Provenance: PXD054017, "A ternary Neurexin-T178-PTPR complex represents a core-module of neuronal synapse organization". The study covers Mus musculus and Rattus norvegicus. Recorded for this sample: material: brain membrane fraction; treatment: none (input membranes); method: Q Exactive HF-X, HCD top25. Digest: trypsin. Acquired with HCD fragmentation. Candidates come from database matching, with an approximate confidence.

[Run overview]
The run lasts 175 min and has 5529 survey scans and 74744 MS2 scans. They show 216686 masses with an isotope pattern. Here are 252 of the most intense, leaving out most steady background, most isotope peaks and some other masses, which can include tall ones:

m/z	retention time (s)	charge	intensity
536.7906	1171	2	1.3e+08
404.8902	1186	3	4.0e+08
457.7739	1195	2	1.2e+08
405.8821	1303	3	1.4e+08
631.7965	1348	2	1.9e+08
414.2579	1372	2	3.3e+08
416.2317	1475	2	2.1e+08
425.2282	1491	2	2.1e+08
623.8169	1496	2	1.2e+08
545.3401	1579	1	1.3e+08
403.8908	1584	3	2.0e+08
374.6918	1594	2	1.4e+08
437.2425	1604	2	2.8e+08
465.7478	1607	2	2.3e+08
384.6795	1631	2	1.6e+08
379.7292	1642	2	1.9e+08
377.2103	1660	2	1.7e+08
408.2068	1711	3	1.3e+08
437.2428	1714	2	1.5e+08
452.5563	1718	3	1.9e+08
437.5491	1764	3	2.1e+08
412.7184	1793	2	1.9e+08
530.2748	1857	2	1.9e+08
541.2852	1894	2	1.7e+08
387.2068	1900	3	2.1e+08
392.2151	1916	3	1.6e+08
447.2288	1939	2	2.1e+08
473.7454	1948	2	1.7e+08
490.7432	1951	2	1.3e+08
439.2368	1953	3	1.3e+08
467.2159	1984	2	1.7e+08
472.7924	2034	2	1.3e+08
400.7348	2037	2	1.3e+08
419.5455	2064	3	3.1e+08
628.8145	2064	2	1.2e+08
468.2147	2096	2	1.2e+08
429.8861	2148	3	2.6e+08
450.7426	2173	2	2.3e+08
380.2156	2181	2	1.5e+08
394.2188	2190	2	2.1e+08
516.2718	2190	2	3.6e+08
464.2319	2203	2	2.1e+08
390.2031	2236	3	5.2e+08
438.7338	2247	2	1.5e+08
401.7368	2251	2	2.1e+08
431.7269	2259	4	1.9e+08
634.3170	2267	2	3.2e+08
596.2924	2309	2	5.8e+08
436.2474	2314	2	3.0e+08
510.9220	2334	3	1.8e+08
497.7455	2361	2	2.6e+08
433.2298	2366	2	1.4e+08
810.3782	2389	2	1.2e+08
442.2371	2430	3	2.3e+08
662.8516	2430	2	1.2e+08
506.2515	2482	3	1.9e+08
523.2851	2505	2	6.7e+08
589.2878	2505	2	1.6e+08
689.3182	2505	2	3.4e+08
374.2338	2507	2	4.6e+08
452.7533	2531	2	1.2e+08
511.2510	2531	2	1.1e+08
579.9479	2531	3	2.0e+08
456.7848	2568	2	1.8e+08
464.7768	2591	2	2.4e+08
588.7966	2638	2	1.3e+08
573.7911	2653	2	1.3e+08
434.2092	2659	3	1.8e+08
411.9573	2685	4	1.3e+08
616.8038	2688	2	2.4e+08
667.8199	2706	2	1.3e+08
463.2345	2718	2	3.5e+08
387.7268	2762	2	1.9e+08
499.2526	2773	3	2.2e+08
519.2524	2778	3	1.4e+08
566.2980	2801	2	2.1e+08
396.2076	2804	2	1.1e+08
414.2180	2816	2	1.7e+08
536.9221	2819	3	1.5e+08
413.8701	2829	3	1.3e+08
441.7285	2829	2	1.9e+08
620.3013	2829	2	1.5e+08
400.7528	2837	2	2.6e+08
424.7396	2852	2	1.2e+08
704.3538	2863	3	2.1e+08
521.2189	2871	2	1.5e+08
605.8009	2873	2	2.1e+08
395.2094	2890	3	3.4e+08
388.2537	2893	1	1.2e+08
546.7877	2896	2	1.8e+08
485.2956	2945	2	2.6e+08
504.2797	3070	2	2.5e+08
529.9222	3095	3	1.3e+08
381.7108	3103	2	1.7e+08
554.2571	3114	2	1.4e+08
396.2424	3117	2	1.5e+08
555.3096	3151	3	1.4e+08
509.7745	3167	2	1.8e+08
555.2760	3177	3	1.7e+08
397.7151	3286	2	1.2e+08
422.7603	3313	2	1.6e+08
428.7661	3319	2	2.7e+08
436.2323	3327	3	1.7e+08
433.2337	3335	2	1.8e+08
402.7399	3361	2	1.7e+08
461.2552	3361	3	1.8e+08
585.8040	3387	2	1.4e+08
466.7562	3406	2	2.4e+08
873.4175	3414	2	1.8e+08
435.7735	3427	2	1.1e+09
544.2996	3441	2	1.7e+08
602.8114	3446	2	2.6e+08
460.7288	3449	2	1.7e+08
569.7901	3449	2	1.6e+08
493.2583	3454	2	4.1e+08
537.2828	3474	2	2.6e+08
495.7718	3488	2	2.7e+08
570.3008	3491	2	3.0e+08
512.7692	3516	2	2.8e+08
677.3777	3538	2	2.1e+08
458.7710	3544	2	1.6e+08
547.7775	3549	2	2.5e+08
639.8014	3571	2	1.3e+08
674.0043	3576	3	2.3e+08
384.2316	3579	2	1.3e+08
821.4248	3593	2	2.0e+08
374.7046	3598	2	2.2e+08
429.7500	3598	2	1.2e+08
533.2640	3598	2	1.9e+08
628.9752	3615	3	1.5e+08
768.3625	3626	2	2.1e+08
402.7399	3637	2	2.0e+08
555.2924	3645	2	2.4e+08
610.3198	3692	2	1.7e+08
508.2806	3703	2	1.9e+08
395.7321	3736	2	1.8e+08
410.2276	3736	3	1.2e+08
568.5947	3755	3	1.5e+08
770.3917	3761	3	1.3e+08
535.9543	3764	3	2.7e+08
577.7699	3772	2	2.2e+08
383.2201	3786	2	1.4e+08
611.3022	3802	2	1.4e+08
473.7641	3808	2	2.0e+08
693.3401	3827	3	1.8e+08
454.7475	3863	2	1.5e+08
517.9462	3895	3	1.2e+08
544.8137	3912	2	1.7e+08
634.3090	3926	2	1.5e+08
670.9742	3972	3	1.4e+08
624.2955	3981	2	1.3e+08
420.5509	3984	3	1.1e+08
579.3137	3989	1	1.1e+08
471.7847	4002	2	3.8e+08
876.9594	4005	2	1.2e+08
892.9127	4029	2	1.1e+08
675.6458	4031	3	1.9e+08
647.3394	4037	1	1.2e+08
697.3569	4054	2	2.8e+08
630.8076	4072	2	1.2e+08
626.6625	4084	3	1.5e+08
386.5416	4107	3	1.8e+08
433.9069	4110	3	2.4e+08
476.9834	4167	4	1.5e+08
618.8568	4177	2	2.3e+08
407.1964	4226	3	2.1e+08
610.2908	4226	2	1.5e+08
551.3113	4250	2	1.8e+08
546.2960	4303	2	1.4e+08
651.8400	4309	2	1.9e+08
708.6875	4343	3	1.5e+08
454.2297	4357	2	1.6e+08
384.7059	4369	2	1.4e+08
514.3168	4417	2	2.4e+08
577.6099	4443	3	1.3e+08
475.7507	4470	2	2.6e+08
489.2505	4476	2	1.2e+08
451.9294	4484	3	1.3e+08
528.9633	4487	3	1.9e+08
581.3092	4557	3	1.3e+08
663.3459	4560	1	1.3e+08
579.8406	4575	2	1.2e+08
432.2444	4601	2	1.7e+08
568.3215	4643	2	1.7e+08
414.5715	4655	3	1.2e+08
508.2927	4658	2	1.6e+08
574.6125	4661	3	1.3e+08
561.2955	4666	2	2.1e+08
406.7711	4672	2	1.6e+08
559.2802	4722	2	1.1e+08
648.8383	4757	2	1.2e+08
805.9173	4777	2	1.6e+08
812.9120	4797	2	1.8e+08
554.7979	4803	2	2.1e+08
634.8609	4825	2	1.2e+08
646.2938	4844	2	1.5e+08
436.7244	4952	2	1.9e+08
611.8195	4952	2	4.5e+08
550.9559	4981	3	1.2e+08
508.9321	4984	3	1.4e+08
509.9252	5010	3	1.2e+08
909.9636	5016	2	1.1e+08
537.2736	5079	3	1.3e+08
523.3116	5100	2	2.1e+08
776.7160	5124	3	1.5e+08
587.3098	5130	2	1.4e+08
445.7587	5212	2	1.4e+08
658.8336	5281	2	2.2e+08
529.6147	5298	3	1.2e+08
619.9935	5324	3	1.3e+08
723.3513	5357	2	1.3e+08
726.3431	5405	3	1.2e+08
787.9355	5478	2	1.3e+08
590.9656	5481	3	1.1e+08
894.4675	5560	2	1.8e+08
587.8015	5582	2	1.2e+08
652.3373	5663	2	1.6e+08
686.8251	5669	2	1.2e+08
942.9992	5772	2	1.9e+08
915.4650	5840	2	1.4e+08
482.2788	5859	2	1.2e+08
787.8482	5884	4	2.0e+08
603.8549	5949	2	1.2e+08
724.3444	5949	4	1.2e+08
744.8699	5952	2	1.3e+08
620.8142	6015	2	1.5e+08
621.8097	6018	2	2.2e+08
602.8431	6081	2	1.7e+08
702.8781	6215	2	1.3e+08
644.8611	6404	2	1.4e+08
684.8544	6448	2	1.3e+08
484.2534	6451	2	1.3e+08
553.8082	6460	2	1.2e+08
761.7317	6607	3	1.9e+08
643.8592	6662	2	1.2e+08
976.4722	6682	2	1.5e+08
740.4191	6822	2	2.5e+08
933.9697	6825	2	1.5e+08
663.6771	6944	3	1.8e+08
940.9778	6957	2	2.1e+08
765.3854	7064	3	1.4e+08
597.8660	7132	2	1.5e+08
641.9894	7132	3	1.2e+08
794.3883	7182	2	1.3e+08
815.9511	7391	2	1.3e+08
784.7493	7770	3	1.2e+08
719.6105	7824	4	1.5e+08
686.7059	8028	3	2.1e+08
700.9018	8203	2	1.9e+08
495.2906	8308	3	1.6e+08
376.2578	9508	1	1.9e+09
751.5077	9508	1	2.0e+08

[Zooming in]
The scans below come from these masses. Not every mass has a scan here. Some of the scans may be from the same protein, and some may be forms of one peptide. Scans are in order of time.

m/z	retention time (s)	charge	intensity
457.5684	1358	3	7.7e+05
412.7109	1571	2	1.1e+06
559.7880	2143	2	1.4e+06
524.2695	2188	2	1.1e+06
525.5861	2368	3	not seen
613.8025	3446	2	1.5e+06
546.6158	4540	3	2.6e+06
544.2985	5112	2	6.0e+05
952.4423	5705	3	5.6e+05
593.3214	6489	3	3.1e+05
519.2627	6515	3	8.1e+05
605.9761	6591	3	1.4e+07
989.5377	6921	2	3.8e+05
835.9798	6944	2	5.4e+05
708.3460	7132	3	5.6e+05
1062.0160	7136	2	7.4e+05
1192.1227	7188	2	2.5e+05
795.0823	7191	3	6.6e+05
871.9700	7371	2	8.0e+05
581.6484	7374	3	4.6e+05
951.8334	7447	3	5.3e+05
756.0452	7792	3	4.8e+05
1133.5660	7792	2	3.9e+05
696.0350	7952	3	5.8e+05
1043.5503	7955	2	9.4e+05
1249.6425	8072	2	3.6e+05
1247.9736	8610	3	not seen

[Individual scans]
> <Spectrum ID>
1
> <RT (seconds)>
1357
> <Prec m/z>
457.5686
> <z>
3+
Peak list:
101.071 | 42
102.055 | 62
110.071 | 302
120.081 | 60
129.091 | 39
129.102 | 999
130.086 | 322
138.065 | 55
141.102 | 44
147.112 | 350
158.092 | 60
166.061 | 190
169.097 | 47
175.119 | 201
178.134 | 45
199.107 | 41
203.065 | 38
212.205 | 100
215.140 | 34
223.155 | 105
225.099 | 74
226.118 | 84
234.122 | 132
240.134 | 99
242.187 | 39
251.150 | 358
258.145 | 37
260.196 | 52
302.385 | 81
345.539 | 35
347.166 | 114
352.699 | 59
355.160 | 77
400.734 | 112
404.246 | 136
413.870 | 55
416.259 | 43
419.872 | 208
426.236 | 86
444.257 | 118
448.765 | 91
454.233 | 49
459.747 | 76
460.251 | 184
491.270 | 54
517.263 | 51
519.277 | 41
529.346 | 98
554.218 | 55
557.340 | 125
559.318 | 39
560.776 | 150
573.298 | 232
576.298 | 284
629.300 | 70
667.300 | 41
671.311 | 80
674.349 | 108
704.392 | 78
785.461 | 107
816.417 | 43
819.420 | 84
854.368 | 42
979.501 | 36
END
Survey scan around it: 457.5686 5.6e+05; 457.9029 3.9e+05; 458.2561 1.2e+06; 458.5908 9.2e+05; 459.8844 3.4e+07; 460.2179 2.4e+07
Best match: LHSDVDKGDGSIK
Match confidence: high
Protein: Cadherin-7 (Cdh7, Q8BM92)
Interpreted peaks:
147.112,y1
260.196,y2
404.246,y4
519.277,y5
576.298,y6
704.392,y7
352.699,y7++
819.420,y8
459.747,y9++
517.263,y10++
560.776,y11++
629.300,y12++
419.872,y12+++
251.150,b2
667.300,b6
129.102,y1-H2O
130.086,y1-NH3
242.187,y2-H2O
223.155,a2
240.134,internal-GSI-H2O
258.145,internal-GSI
110.071,Imm-H

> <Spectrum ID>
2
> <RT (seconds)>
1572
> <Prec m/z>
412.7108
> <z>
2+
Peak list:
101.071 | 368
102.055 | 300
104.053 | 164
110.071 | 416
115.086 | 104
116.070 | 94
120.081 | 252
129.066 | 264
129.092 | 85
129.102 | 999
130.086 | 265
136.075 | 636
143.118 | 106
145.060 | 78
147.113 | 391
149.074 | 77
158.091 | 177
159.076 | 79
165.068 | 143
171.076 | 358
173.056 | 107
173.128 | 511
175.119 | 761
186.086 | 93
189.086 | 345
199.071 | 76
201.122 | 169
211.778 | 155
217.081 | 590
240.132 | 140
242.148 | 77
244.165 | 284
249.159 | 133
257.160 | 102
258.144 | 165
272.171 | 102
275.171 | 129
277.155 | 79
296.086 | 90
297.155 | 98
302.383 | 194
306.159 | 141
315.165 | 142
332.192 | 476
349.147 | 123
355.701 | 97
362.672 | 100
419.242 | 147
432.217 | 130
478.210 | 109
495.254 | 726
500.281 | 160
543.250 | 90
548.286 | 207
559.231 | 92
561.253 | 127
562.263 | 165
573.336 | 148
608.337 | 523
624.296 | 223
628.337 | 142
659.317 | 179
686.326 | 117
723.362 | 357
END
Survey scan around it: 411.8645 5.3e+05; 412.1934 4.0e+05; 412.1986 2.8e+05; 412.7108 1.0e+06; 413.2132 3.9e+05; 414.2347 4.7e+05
Best match: TDIYGQK
Match confidence: high
Protein: Teneurin-1 (Tenm1, Q9WTS4)
Interpreted peaks:
147.113,y1
275.171,y2
332.192,y3
495.254,y4
608.337,y5
723.362,y6
217.081,b2
129.102,y1-H2O
130.086,y1-NH3
257.160,y2-H2O
258.144,y2-NH3
315.165,y3-NH3
199.071,b2-H2O
189.086,a2
349.147,internal-YGQ
101.071,Imm-Q
136.075,Imm-Y

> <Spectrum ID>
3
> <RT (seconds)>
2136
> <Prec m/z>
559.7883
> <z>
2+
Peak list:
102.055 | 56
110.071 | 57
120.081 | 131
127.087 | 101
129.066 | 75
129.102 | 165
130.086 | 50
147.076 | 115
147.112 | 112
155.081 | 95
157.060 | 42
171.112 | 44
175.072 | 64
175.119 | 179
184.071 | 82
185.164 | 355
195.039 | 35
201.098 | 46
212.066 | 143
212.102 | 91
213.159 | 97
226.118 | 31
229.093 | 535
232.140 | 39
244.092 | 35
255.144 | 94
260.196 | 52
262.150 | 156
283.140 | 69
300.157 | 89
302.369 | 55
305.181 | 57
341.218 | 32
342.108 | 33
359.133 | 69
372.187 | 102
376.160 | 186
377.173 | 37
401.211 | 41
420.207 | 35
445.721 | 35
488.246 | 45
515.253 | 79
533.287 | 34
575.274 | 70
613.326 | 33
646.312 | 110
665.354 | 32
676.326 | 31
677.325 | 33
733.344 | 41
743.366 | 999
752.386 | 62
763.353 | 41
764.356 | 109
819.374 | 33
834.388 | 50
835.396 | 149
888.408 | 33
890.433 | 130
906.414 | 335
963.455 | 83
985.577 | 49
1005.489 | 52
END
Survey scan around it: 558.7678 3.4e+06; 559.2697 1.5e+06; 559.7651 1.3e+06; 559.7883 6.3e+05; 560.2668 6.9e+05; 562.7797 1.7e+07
Best match: IVSGNDLDASK
Match confidence: fairly high
Protein: Protein unc-13 homolog C (Unc13c, Q8K0T7)
Interpreted peaks:
147.112,y1
305.181,y3
420.207,y4
533.287,y5
819.374,y8
906.414,y9
1005.489,y10
213.159,b2
129.102,y1-H2O
130.086,y1-NH3
888.408,y9-H2O
185.164,a2

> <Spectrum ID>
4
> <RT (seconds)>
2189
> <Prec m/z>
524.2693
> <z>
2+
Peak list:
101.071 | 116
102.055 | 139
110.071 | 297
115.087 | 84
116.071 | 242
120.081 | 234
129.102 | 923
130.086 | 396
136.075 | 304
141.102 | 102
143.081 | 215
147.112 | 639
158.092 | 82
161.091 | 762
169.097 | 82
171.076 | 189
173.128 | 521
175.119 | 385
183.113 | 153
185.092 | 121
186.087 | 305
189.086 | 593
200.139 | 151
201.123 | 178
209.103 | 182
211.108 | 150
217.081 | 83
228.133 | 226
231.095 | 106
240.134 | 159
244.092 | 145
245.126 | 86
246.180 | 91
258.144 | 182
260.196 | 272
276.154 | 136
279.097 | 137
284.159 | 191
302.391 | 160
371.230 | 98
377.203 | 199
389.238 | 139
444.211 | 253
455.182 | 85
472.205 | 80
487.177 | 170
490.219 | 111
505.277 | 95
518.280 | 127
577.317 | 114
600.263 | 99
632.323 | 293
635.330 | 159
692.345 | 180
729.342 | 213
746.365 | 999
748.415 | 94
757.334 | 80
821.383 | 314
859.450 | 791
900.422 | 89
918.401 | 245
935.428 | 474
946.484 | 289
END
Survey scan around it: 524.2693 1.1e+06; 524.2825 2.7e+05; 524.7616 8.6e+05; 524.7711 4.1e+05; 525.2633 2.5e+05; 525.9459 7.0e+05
Best match: TSLNNEELK
Match confidence: high
Protein: Protein unc-13 homolog C (Unc13c, Q8K0T7)
Interpreted peaks:
147.112,y1
260.196,y2
389.238,y3
518.280,y4
632.323,y5
746.365,y6
859.450,y7
946.484,y8
189.086,b2
129.102,y1-H2O
130.086,y1-NH3
371.230,y3-H2O
729.342,y6-NH3
171.076,b2-H2O
284.159,b3-H2O
161.091,a2
487.177,internal-NNEE
102.055,Imm-E

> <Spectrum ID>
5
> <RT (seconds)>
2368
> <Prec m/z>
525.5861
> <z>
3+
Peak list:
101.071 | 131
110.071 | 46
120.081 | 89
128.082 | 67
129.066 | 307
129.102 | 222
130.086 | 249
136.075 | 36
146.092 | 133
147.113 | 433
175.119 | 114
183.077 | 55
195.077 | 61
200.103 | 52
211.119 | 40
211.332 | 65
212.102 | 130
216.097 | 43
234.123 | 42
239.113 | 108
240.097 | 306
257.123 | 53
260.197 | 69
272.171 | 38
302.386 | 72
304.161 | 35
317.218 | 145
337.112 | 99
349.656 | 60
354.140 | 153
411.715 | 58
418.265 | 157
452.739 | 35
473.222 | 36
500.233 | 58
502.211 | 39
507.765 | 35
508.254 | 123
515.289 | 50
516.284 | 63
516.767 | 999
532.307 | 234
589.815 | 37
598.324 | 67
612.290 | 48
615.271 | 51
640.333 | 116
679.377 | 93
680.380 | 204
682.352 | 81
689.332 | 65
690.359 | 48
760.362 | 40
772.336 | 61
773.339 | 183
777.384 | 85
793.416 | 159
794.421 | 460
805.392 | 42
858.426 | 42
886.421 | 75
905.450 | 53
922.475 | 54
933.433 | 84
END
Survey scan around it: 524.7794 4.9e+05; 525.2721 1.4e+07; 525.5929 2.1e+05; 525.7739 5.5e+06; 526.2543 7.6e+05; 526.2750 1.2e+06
Best match: no reliable match

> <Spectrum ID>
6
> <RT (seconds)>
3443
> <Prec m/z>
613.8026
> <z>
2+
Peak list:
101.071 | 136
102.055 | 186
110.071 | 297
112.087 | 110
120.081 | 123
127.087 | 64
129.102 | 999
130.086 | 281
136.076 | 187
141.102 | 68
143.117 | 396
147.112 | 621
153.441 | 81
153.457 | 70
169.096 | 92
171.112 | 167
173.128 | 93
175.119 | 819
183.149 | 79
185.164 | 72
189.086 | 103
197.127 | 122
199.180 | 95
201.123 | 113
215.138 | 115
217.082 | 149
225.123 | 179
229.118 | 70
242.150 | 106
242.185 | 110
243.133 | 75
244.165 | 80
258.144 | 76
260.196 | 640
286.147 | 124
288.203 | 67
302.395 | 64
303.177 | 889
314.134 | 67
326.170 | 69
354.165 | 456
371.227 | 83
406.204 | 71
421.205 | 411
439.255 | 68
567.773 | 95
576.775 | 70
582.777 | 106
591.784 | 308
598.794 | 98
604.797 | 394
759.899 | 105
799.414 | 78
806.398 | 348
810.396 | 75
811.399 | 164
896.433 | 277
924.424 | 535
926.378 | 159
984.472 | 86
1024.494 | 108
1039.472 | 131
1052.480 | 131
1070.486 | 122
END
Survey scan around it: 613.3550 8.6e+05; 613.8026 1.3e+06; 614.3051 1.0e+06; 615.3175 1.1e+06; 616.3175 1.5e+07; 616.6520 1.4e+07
Best match: KDAMYWEKR
Match confidence: low
Other possibilities: AVYAEM[+15.9949]SRQR (very low)
Another sequence also explains some of the peaks.
Protein: Nuclear factor interleukin-3-regulated protein (Nfil3, O08750), if the peptide is right
Interpreted peaks (top candidate):
175.119,y1
924.424,b7
1052.480,b8
1024.494,a8
604.797,precursor-H2O++
102.055,Imm-E
112.087,Imm-R-NH3
136.076,Imm-Y

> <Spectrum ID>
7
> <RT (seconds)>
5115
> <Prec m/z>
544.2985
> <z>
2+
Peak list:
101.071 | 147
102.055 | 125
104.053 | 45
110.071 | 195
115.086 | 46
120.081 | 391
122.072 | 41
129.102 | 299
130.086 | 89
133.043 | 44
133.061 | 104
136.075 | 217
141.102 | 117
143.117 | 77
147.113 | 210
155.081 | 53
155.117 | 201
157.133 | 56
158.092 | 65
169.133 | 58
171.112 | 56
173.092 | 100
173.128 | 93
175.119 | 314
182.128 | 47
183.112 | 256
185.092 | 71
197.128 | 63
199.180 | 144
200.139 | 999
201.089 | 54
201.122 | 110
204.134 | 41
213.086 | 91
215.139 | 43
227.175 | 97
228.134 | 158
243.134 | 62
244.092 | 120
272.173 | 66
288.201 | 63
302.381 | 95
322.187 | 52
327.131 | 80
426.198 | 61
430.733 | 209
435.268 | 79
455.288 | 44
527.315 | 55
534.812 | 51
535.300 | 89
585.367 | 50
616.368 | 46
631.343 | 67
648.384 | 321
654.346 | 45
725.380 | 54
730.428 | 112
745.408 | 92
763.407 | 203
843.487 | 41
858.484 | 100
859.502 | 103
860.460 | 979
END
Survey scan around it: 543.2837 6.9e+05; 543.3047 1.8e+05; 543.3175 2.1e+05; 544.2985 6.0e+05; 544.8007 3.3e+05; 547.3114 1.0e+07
Best match: NIPDNVIFR
Match confidence: high
Protein: Cadherin-7 (Cdh7, Q8BM92)
Interpreted peaks:
175.119,y1
322.187,y2
435.268,y3
648.384,y5
763.407,y6
860.460,y7
430.733,y7++
228.134,b2
158.092,y1-NH3
200.139,a2
185.092,internal-PD-CO
213.086,internal-PD
327.131,internal-PDN
426.198,internal-PDNV
120.081,Imm-F

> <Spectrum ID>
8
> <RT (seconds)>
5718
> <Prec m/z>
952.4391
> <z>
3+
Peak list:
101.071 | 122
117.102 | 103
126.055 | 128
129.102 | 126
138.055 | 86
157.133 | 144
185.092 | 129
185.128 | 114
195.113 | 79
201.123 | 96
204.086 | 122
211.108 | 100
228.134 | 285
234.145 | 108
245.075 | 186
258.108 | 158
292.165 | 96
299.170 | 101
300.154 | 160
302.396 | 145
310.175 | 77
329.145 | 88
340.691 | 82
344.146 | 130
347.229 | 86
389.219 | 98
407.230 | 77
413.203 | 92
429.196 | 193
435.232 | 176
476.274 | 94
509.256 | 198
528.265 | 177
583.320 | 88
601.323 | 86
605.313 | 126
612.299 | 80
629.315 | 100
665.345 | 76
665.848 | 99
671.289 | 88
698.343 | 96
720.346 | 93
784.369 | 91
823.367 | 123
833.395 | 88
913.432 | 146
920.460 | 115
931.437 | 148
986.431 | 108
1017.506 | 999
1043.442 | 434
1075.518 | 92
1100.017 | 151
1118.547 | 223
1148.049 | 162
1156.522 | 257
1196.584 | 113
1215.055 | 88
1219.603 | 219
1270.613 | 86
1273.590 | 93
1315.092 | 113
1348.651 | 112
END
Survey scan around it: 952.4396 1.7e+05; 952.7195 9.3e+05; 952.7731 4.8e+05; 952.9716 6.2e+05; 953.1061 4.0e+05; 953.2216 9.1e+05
Best match: LSSESMFLAMLALMQSSSEIC[+57.0215]NYDK
Match confidence: low
Other possibilities: VQAENDFGKGPEPDTIIGYSGEDYPR selected as M+1 (very low)
Another sequence also explains some of the peaks.
Protein: Interferon activated gene 213 (Ifi213, D3Z5G0), if the peptide is right
Interpreted peaks (top candidate):
823.367,y14++
201.123,b2
129.102,y1-H2O
101.071,Imm-Q
Likely interfering peptide: ALDEVTSSQPPPPPPPPPPTQEAQETTPSLDEELSK, 4+, precursor 952.47. Ions: b2 185.128, y2 234.145, b3 300.154, y3 347.229, b4 429.196, y4 476.274, b5 528.265, y5 605.313, b6 629.315, y6 720.346, y8 920.460, b9 931.437, y9 1017.506, y10 1118.547, y11 1219.603, y12 1348.651

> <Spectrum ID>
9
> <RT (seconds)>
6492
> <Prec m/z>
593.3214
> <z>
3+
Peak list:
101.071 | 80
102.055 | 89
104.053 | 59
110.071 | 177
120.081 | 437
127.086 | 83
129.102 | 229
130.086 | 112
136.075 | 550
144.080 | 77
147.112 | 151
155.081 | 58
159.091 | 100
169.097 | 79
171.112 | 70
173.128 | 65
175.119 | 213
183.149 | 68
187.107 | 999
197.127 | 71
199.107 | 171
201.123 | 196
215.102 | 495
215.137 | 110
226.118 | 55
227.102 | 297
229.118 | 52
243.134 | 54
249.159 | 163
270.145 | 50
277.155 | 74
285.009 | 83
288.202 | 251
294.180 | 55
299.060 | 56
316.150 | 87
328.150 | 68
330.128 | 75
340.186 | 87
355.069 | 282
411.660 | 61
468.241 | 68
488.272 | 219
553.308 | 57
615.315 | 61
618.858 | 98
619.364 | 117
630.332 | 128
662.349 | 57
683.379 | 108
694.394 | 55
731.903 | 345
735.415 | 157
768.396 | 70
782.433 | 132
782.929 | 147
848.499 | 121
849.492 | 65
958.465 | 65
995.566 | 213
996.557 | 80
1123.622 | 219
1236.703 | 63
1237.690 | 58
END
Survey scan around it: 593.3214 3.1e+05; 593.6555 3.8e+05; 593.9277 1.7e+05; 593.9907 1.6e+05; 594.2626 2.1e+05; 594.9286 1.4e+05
Best match: DVTPEIQFLSRPTFK
Match confidence: high
Protein: Cadherin-7 (Cdh7, Q8BM92)
Interpreted peaks:
147.112,y1
294.180,y2
735.415,y6
848.499,y7
995.566,y8
1123.622,y9
1236.703,y10
618.858,y10++
683.379,y11++
731.903,y12++
488.272,y12+++
782.433,y13++
215.102,b2
316.150,b3
129.102,y1-H2O
130.086,y1-NH3
277.155,y2-NH3
553.308,y9-H2O++
187.107,a2
171.112,internal-TP-CO
173.128,internal-VT-CO
199.107,internal-TP
201.123,internal-VT
215.137,internal-EI-CO
227.102,internal-PE
243.134,internal-EI
328.150,internal-TPE
340.186,internal-PEI
468.241,internal-PEIQ
615.315,internal-PEIQF
101.071,Imm-Q
102.055,Imm-E
120.081,Imm-F
619.364,y10++ isotope
782.929,y13++ isotope
849.492,y7 isotope
996.557,y8 isotope
1237.690,y10 isotope

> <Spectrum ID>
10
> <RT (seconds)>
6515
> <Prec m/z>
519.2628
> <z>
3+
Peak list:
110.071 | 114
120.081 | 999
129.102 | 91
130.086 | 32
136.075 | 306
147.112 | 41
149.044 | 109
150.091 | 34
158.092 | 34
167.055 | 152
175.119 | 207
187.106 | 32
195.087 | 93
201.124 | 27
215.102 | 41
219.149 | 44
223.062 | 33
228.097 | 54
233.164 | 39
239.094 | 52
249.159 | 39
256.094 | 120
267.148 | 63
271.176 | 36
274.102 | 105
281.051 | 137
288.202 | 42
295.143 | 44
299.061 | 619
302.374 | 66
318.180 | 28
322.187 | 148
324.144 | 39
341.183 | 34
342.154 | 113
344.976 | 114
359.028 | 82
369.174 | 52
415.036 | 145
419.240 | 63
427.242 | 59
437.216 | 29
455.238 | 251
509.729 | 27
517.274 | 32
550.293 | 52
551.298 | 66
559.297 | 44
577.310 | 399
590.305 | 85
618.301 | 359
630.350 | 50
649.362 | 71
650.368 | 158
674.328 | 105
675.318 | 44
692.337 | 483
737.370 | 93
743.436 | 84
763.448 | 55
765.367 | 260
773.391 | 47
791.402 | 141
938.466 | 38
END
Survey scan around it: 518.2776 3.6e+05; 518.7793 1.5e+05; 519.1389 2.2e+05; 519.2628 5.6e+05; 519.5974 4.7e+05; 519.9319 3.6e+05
Best match: HGFIYFVDGTMIR
Match confidence: high
Protein: Teneurin-1 (Tenm1, Q9WTS4)
Interpreted peaks:
175.119,y1
288.202,y2
419.240,y3
577.310,y5
692.337,y6
791.402,y7
938.466,y8
195.087,b2
342.154,b3
455.238,b4
618.301,b5
765.367,b6
158.092,y1-NH3
271.176,y2-NH3
559.297,y5-H2O
674.328,y6-H2O
675.318,y6-NH3
773.391,y7-H2O
324.144,b3-H2O
427.242,a4
590.305,a5
737.370,a6
187.106,internal-VD-CO
215.102,internal-VD
256.094,internal-DGT-H2O
274.102,internal-DGT
318.180,internal-GFI
110.071,Imm-H
120.081,Imm-F
136.075,Imm-Y

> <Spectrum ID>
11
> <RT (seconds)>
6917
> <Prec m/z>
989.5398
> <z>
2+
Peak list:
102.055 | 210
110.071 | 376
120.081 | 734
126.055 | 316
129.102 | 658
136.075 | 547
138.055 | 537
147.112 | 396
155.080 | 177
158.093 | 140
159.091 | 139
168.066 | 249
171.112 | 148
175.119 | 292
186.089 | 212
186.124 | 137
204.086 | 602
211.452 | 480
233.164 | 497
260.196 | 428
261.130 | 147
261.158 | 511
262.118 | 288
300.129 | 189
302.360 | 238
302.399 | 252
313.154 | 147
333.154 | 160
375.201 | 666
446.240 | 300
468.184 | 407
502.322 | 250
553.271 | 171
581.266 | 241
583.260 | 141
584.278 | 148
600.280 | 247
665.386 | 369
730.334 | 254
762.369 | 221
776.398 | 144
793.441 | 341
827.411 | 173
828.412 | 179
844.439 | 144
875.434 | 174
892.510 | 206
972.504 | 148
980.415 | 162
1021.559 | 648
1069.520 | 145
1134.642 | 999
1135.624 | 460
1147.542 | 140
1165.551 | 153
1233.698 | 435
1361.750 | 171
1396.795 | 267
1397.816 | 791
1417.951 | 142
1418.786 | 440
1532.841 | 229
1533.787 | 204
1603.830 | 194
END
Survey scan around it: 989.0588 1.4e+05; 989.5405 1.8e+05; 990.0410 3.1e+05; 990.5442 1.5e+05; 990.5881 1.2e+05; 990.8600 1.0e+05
Best match: IFNANGQVIEVQYEILK
Match confidence: high
Protein: Teneurin-1 (Tenm1, Q9WTS4)
Interpreted peaks:
147.112,y1
260.196,y2
502.322,y4
665.386,y5
793.441,y6
892.510,y7
1021.559,y8
1134.642,y9
1233.698,y10
1361.750,y11
1418.786,y12
1532.841,y13
261.158,b2
375.201,b3
446.240,b4
844.439,b8
129.102,y1-H2O
600.280,b6-NH3
827.411,b8-NH3
1069.520,b10-NH3
233.164,a2
158.093,internal-NA-CO
186.089,internal-NA
262.118,internal-FN
300.129,internal-NAN
333.154,internal-FNA
102.055,Imm-E
120.081,Imm-F
136.075,Imm-Y
828.412,b8-NH3 isotope

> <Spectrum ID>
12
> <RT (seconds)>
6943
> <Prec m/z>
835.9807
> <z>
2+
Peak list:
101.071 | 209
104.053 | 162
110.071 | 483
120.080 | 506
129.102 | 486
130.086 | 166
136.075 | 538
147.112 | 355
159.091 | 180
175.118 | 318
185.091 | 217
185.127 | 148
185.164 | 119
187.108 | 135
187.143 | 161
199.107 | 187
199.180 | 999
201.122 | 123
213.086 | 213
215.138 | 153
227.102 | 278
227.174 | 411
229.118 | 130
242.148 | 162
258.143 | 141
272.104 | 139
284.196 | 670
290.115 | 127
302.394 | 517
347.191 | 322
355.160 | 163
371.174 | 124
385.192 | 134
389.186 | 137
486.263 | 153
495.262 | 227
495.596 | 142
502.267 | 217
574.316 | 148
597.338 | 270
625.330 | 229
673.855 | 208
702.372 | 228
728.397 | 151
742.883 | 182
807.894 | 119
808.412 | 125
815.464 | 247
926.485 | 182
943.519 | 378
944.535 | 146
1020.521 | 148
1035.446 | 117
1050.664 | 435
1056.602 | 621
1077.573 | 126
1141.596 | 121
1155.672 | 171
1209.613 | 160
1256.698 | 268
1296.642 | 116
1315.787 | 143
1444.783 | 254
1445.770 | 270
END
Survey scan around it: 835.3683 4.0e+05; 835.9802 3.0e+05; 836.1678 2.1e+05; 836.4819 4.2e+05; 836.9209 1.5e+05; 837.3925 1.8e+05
Best match: IIGMTVIQLQNIAEK
Match confidence: high
Protein: Protein unc-13 homolog C (Unc13c, Q8K0T7)
Interpreted peaks:
147.112,y1
347.191,y3
574.316,y5
702.372,y6
815.464,y7
943.519,y8
1056.602,y9
1155.672,y10
1444.783,y13
227.174,b2
284.196,b3
129.102,y1-H2O
130.086,y1-NH3
258.143,y2-H2O
926.485,y8-NH3
597.338,b6-H2O
199.180,a2
272.104,internal-GMT-H2O
290.115,internal-GMT
389.186,internal-GMTV
101.071,Imm-Q
104.053,Imm-M
944.535,y8 isotope
1445.770,y13 isotope

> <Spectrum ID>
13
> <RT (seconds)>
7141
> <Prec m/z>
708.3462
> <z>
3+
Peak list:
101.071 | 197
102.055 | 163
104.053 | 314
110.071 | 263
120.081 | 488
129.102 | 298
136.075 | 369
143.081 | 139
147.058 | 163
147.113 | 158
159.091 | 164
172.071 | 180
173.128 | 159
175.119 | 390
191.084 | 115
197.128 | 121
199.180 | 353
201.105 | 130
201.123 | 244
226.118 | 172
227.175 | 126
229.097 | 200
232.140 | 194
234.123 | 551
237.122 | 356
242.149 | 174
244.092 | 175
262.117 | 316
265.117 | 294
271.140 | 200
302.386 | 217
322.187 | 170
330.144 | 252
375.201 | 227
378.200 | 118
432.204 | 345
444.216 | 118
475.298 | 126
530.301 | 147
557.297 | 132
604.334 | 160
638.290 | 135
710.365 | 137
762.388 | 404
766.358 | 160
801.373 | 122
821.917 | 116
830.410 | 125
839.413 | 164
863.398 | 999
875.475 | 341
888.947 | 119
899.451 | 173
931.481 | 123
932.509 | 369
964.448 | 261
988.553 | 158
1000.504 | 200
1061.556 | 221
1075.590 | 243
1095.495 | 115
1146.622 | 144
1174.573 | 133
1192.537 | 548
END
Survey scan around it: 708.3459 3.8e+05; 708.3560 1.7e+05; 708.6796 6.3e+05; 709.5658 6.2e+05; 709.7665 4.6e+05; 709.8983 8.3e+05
Best match: NFISLDQLPMTPQYNEGR
Match confidence: high
Protein: Teneurin-1 (Tenm1, Q9WTS4)
Interpreted peaks:
175.119,y1
232.140,y2
638.290,y5
766.358,y6
863.398,y7
432.204,y7++
964.448,y8
1095.495,y9
1192.537,y10
262.117,b2
375.201,b3
931.481,b8
444.216,b4-H2O
801.373,b7-NH3
234.123,a2
173.128,internal-IS-CO
201.105,internal-PM-CO
201.123,internal-IS
226.118,internal-PQ
229.097,internal-PM
242.149,internal-QL
244.092,internal-DQ
330.144,internal-PMT
101.071,Imm-Q
102.055,Imm-E
104.053,Imm-M
120.081,Imm-F
136.075,Imm-Y

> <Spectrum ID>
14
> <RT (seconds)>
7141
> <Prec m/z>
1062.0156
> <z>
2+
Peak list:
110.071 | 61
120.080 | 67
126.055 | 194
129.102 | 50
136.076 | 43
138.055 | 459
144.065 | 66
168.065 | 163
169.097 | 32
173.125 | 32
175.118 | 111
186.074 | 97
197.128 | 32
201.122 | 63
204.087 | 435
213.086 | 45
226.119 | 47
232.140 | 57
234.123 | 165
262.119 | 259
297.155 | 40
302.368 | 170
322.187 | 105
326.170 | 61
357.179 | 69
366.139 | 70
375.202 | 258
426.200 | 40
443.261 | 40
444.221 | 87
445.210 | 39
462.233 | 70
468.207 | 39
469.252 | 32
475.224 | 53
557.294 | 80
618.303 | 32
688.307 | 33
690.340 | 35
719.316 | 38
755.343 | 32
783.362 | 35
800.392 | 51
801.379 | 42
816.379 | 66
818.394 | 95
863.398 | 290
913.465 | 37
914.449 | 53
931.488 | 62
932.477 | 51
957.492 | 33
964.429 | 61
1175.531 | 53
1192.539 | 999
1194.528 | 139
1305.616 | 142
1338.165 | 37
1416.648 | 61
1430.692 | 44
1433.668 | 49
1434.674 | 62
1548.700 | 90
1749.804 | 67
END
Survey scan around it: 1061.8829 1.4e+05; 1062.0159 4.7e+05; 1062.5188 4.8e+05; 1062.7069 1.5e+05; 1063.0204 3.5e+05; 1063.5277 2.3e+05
The same neutral mass as scan 13, at another charge and at about the same time. Shared peaks include that scan's b2, b3, b8, y1, y2, y7, y8 and y10.
Best match: NFISLDQLPMTPQYNEGR
Match confidence: high
Protein: Teneurin-1 (Tenm1, Q9WTS4)
Interpreted peaks:
175.118,y1
232.140,y2
475.224,y4
863.398,y7
964.429,y8
1192.539,y10
1305.616,y11
1433.668,y12
1548.700,y13
262.119,b2
375.202,b3
462.233,b4
690.340,b6
818.394,b7
931.488,b8
1175.531,y10-NH3
1416.648,y12-NH3
444.221,b4-H2O
445.210,b4-NH3
800.392,b7-H2O
801.379,b7-NH3
913.465,b8-H2O
914.449,b8-NH3
234.123,a2
173.125,internal-IS-CO
201.122,internal-IS
226.119,internal-PQ
357.179,internal-LDQ
120.080,Imm-F
136.076,Imm-Y
932.477,b8 isotope
1434.674,y12 isotope

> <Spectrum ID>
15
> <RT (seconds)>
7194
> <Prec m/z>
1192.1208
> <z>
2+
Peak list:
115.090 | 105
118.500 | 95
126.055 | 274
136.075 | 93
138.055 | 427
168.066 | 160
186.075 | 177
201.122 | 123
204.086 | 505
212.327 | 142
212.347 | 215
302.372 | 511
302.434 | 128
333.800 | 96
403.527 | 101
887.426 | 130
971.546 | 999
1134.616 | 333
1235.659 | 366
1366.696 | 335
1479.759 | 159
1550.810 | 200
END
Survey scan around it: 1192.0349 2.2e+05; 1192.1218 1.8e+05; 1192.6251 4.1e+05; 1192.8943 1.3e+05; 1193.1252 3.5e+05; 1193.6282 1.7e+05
Best match: VSAQGYNLALMTYPGNTGLLATK
Match confidence: fairly high
Protein: Teneurin-1 (Tenm1, Q9WTS4)
Interpreted peaks:
971.546,y10
1134.616,y11
1235.659,y12
1366.696,y13
1479.759,y14
1550.810,y15
887.426,b9-NH3
136.075,Imm-Y

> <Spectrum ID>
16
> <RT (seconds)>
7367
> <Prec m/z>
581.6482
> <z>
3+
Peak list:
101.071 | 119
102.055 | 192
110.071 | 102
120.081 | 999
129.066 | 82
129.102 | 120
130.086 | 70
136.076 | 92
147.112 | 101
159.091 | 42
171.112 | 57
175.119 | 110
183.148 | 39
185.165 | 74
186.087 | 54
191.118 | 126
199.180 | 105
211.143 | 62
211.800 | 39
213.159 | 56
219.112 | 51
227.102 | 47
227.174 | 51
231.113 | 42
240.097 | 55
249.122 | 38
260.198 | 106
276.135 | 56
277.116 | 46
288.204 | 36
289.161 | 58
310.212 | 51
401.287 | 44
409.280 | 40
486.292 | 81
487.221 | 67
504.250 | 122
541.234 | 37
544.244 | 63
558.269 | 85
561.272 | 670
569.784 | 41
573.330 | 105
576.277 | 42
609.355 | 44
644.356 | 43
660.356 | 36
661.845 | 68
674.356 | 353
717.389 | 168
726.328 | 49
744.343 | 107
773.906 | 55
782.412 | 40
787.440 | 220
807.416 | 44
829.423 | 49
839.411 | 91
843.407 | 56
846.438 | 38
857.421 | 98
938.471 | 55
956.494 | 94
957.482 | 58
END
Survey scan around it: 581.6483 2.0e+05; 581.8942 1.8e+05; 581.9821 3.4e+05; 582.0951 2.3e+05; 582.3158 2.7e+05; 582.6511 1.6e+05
Best match: LGSLEEDLVLIGNTGGR
Match confidence: high
Protein: Teneurin-1 (Tenm1, Q9WTS4)
Interpreted peaks:
175.119,y1
289.161,y3
504.250,y5
561.272,y6
674.356,y7
787.440,y8
171.112,b2
744.343,b7
857.421,b8
956.494,b9
487.221,y5-NH3
544.244,y6-NH3
726.328,b7-H2O
839.411,b8-H2O
829.423,a8
102.055,Imm-E
957.482,b9 isotope

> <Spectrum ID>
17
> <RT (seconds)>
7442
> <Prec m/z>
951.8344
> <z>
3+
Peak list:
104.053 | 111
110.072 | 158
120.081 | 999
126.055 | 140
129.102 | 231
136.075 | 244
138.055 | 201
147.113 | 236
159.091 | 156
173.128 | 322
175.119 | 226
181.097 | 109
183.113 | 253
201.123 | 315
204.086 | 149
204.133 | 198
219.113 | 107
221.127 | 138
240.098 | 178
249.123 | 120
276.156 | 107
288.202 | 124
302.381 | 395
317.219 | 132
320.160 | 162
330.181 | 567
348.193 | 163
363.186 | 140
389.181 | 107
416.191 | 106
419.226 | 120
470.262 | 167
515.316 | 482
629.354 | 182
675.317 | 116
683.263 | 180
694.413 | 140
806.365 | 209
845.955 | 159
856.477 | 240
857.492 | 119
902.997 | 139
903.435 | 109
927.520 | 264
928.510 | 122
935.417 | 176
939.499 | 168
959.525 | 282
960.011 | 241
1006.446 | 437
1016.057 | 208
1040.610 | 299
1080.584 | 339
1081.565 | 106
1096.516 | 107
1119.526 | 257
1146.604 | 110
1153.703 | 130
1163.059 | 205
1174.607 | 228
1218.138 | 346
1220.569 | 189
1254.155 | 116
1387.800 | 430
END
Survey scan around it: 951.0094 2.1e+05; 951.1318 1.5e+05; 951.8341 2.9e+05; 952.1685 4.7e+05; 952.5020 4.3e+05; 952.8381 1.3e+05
Best match: VTFASGMEINLSSEPHILAGAVNPTLGK
Match confidence: high
Protein: Teneurin-1 (Tenm1, Q9WTS4)
Interpreted peaks:
147.113,y1
204.133,y2
317.219,y3
515.316,y5
629.354,y6
856.477,y9
927.520,y10
1040.610,y11
1153.703,y12
1387.800,y14
694.413,y14++
845.955,y17++
959.525,y19++
1016.057,y20++
1080.584,y21++
1174.607,y23++
1218.138,y24++
201.123,b2
348.193,b3
419.226,b4
129.102,y1-H2O
183.113,b2-H2O
330.181,b3-H2O
173.128,a2
219.113,internal-FA
221.127,internal-TF-CO
249.123,internal-TF
320.160,internal-TFA
470.262,internal-EINL
104.053,Imm-M
110.072,Imm-H
120.081,Imm-F
857.492,y9 isotope
928.510,y10 isotope
960.011,y19++ isotope

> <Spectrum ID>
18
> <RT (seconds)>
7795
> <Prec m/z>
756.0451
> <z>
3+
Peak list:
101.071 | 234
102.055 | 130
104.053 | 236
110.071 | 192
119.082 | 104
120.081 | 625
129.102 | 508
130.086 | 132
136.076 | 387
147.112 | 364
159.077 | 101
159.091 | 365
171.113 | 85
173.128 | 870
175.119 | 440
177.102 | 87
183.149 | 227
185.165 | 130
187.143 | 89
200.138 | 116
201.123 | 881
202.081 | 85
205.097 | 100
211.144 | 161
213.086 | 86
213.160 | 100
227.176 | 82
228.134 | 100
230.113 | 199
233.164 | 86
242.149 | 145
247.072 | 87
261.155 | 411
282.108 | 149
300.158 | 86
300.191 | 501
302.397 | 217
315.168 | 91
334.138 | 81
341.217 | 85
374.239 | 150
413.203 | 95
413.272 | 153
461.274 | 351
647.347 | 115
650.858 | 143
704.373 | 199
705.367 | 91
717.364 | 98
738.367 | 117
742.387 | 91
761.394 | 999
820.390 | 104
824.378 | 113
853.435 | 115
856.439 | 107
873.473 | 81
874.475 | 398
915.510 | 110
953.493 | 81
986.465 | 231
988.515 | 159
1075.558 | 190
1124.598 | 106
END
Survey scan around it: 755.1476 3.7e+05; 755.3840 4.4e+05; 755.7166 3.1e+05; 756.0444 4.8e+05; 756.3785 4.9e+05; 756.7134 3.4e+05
Best match: TVVLQGFEMDASNLGGWSLNK
Match confidence: high
Protein: Teneurin-1 (Tenm1, Q9WTS4)
Interpreted peaks:
147.112,y1
261.155,y2
374.239,y3
461.274,y4
647.347,y5
704.373,y6
761.394,y7
988.515,y9
1075.558,y10
201.123,b2
300.191,b3
413.272,b4
874.475,b8
129.102,y1-H2O
130.086,y1-NH3
173.128,a2
159.077,internal-AS
171.113,internal-LG
177.102,internal-GF-CO
185.165,internal-VL-CO
200.138,internal-NL-CO
202.081,internal-SN
205.097,internal-GF
213.160,internal-VL
228.134,internal-NL
242.149,internal-LQ
247.072,internal-MD
315.168,internal-SNL
334.138,internal-GFE
341.217,internal-VLQ
101.071,Imm-Q
102.055,Imm-E
104.053,Imm-M
120.081,Imm-F
159.091,Imm-W
705.367,y6 isotope

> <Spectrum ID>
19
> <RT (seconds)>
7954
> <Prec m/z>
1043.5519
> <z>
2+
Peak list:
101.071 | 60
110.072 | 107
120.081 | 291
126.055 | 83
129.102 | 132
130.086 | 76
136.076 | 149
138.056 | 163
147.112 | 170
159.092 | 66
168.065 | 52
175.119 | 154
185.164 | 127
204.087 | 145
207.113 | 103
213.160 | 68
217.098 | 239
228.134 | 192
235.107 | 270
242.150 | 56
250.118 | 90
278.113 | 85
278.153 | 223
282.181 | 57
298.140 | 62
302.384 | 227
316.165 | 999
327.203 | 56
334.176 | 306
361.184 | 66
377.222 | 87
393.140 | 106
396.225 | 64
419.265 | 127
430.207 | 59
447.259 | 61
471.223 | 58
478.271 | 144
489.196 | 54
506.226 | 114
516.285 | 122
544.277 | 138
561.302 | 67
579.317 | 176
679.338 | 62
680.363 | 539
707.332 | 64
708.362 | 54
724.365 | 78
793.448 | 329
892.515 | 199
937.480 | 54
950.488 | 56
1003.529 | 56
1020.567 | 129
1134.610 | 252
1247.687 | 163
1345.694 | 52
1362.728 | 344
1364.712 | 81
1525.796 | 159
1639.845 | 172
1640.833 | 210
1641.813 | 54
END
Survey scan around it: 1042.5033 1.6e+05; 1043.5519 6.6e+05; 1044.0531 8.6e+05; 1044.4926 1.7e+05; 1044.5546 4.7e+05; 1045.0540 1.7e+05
Best match: FSVINYDLNQVITTTVMK
Match confidence: high
Protein: Teneurin-1 (Tenm1, Q9WTS4)
Interpreted peaks:
147.112,y1
278.153,y2
377.222,y3
478.271,y4
579.317,y5
680.363,y6
793.448,y7
892.515,y8
1020.567,y9
1134.610,y10
1362.728,y12
1525.796,y13
1639.845,y14
235.107,b2
334.176,b3
447.259,b4
561.302,b5
724.365,b6
129.102,y1-H2O
130.086,y1-NH3
1345.694,y12-NH3
217.098,b2-H2O
316.165,b3-H2O
544.277,b5-NH3
707.332,b6-NH3
207.113,a2
419.265,a4
185.164,internal-VI-CO
213.160,internal-VI
228.134,internal-IN
250.118,internal-NY-CO
278.113,internal-NY
327.203,internal-VIN
393.140,internal-NYD
471.223,internal-DLNQ
506.226,internal-INYD
101.071,Imm-Q
120.081,Imm-F
136.076,Imm-Y
1640.833,y14 isotope
1641.813,y14 2nd isotope

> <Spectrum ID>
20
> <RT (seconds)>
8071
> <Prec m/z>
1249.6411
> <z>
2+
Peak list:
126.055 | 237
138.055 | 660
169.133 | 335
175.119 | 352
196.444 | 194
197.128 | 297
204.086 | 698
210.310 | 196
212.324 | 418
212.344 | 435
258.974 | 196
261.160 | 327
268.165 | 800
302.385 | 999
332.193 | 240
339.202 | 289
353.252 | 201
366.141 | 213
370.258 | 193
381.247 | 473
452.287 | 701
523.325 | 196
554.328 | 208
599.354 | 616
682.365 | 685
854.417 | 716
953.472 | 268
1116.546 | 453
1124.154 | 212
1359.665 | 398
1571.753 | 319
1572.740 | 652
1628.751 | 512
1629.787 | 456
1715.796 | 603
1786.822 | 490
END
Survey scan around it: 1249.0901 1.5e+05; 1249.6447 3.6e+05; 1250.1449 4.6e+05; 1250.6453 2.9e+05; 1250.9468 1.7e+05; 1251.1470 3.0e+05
Best match: LFAPVALASGPDGSVYVGDFNFVR
Match confidence: high
Protein: Teneurin-1 (Tenm1, Q9WTS4)
Interpreted peaks:
175.119,y1
682.365,y5
854.417,y7
953.472,y8
1116.546,y9
1359.665,y12
1571.753,y14
1628.751,y15
1715.796,y16
1786.822,y17
261.160,b2
332.193,b3
599.354,b6
268.165,internal-APV
339.202,internal-APVA
381.247,internal-PVAL
452.287,internal-PVALA

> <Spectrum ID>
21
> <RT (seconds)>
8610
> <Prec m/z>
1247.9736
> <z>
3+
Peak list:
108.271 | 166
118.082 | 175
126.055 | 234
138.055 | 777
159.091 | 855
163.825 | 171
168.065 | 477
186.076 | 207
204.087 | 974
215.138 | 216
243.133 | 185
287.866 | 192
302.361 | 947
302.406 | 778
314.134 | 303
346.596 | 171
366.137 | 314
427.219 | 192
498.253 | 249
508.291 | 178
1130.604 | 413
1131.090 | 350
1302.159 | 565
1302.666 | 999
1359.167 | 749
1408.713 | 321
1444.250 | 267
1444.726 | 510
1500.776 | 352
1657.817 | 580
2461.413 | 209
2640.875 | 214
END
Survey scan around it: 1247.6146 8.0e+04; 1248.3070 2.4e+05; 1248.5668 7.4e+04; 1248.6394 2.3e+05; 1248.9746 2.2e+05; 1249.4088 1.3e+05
Best match: LEWPTDLAVNPMDNSLYVLDNNIVLQISENRR
Match confidence: fairly high
Protein: Teneurin-1 (Tenm1, Q9WTS4)
Interpreted peaks:
508.291,y8++
1130.604,y19++
1302.159,y22++
1359.167,y23++
1408.713,y24++
1444.250,y25++
1500.776,y26++
243.133,b2
215.138,a2
314.134,internal-PTD
427.219,internal-PTDL
498.253,internal-PTDLA
159.091,Imm-W
1131.090,y19++ isotope
1302.666,y22++ isotope

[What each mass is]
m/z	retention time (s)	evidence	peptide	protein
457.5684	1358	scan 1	LHSDVDKGDGSIK	Cdh7
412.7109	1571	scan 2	TDIYGQK	Tenm1
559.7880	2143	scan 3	IVSGNDLDASK	Unc13c
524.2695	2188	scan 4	TSLNNEELK	Unc13c
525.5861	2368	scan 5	unlabelled	-
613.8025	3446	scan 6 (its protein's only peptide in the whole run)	KDAMYWEKR (uncertain)	Nfil3, if the peptide is right (rests on one peptide)
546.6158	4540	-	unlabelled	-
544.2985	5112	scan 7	NIPDNVIFR	Cdh7
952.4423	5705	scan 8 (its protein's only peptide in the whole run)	LSSESMFLAMLALMQSSSEIC[+57.0215]NYDK (uncertain)	Ifi213, if the peptide is right (rests on one peptide)
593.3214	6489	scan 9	DVTPEIQFLSRPTFK	Cdh7
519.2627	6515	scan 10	HGFIYFVDGTMIR	Tenm1
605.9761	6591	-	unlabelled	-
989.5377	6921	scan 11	IFNANGQVIEVQYEILK	Tenm1
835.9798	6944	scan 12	IIGMTVIQLQNIAEK	Unc13c
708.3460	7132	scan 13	NFISLDQLPMTPQYNEGR	Tenm1
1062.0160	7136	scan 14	NFISLDQLPMTPQYNEGR	Tenm1
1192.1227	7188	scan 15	VSAQGYNLALMTYPGNTGLLATK	Tenm1
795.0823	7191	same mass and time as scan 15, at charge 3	VSAQGYNLALMTYPGNTGLLATK	Tenm1
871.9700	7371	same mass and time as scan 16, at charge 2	LGSLEEDLVLIGNTGGR	Tenm1
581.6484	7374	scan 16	LGSLEEDLVLIGNTGGR	Tenm1
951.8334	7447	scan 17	VTFASGMEINLSSEPHILAGAVNPTLGK	Tenm1
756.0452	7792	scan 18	TVVLQGFEMDASNLGGWSLNK	Tenm1
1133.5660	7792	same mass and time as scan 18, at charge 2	TVVLQGFEMDASNLGGWSLNK	Tenm1
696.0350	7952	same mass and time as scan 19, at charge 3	FSVINYDLNQVITTTVMK	Tenm1
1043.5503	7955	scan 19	FSVINYDLNQVITTTVMK	Tenm1
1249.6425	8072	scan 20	LFAPVALASGPDGSVYVGDFNFVR	Tenm1
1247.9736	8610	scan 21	LEWPTDLAVNPMDNSLYVLDNNIVLQISENRR	Tenm1

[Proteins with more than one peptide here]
- Scans 1, 7 and 9: 3 peptides of Cadherin-7 (Cdh7, Q8BM92). These scans cover residues 71-83 and 685-708 of its 785 residues.
- Scans 2, 10, 11, 13, 14, 15, 16, 17, 18, 19, 20 and 21: 11 peptides of Teneurin-1 (Tenm1, Q9WTS4). These scans cover residues 1085-1091, 1119-1139, 1193-1216, 1322-1334, 1370-1401, 1627-1649, 1734-1761, 2086-2103, 2107-2123, 2494-2511 and 2584-2600 of its 2731 residues.
- Scans 3, 4 and 12: 3 peptides of Protein unc-13 homolog C (Unc13c, Q8K0T7). These scans cover residues 1001-1011, 1065-1073 and 2144-2158 of its 2210 residues.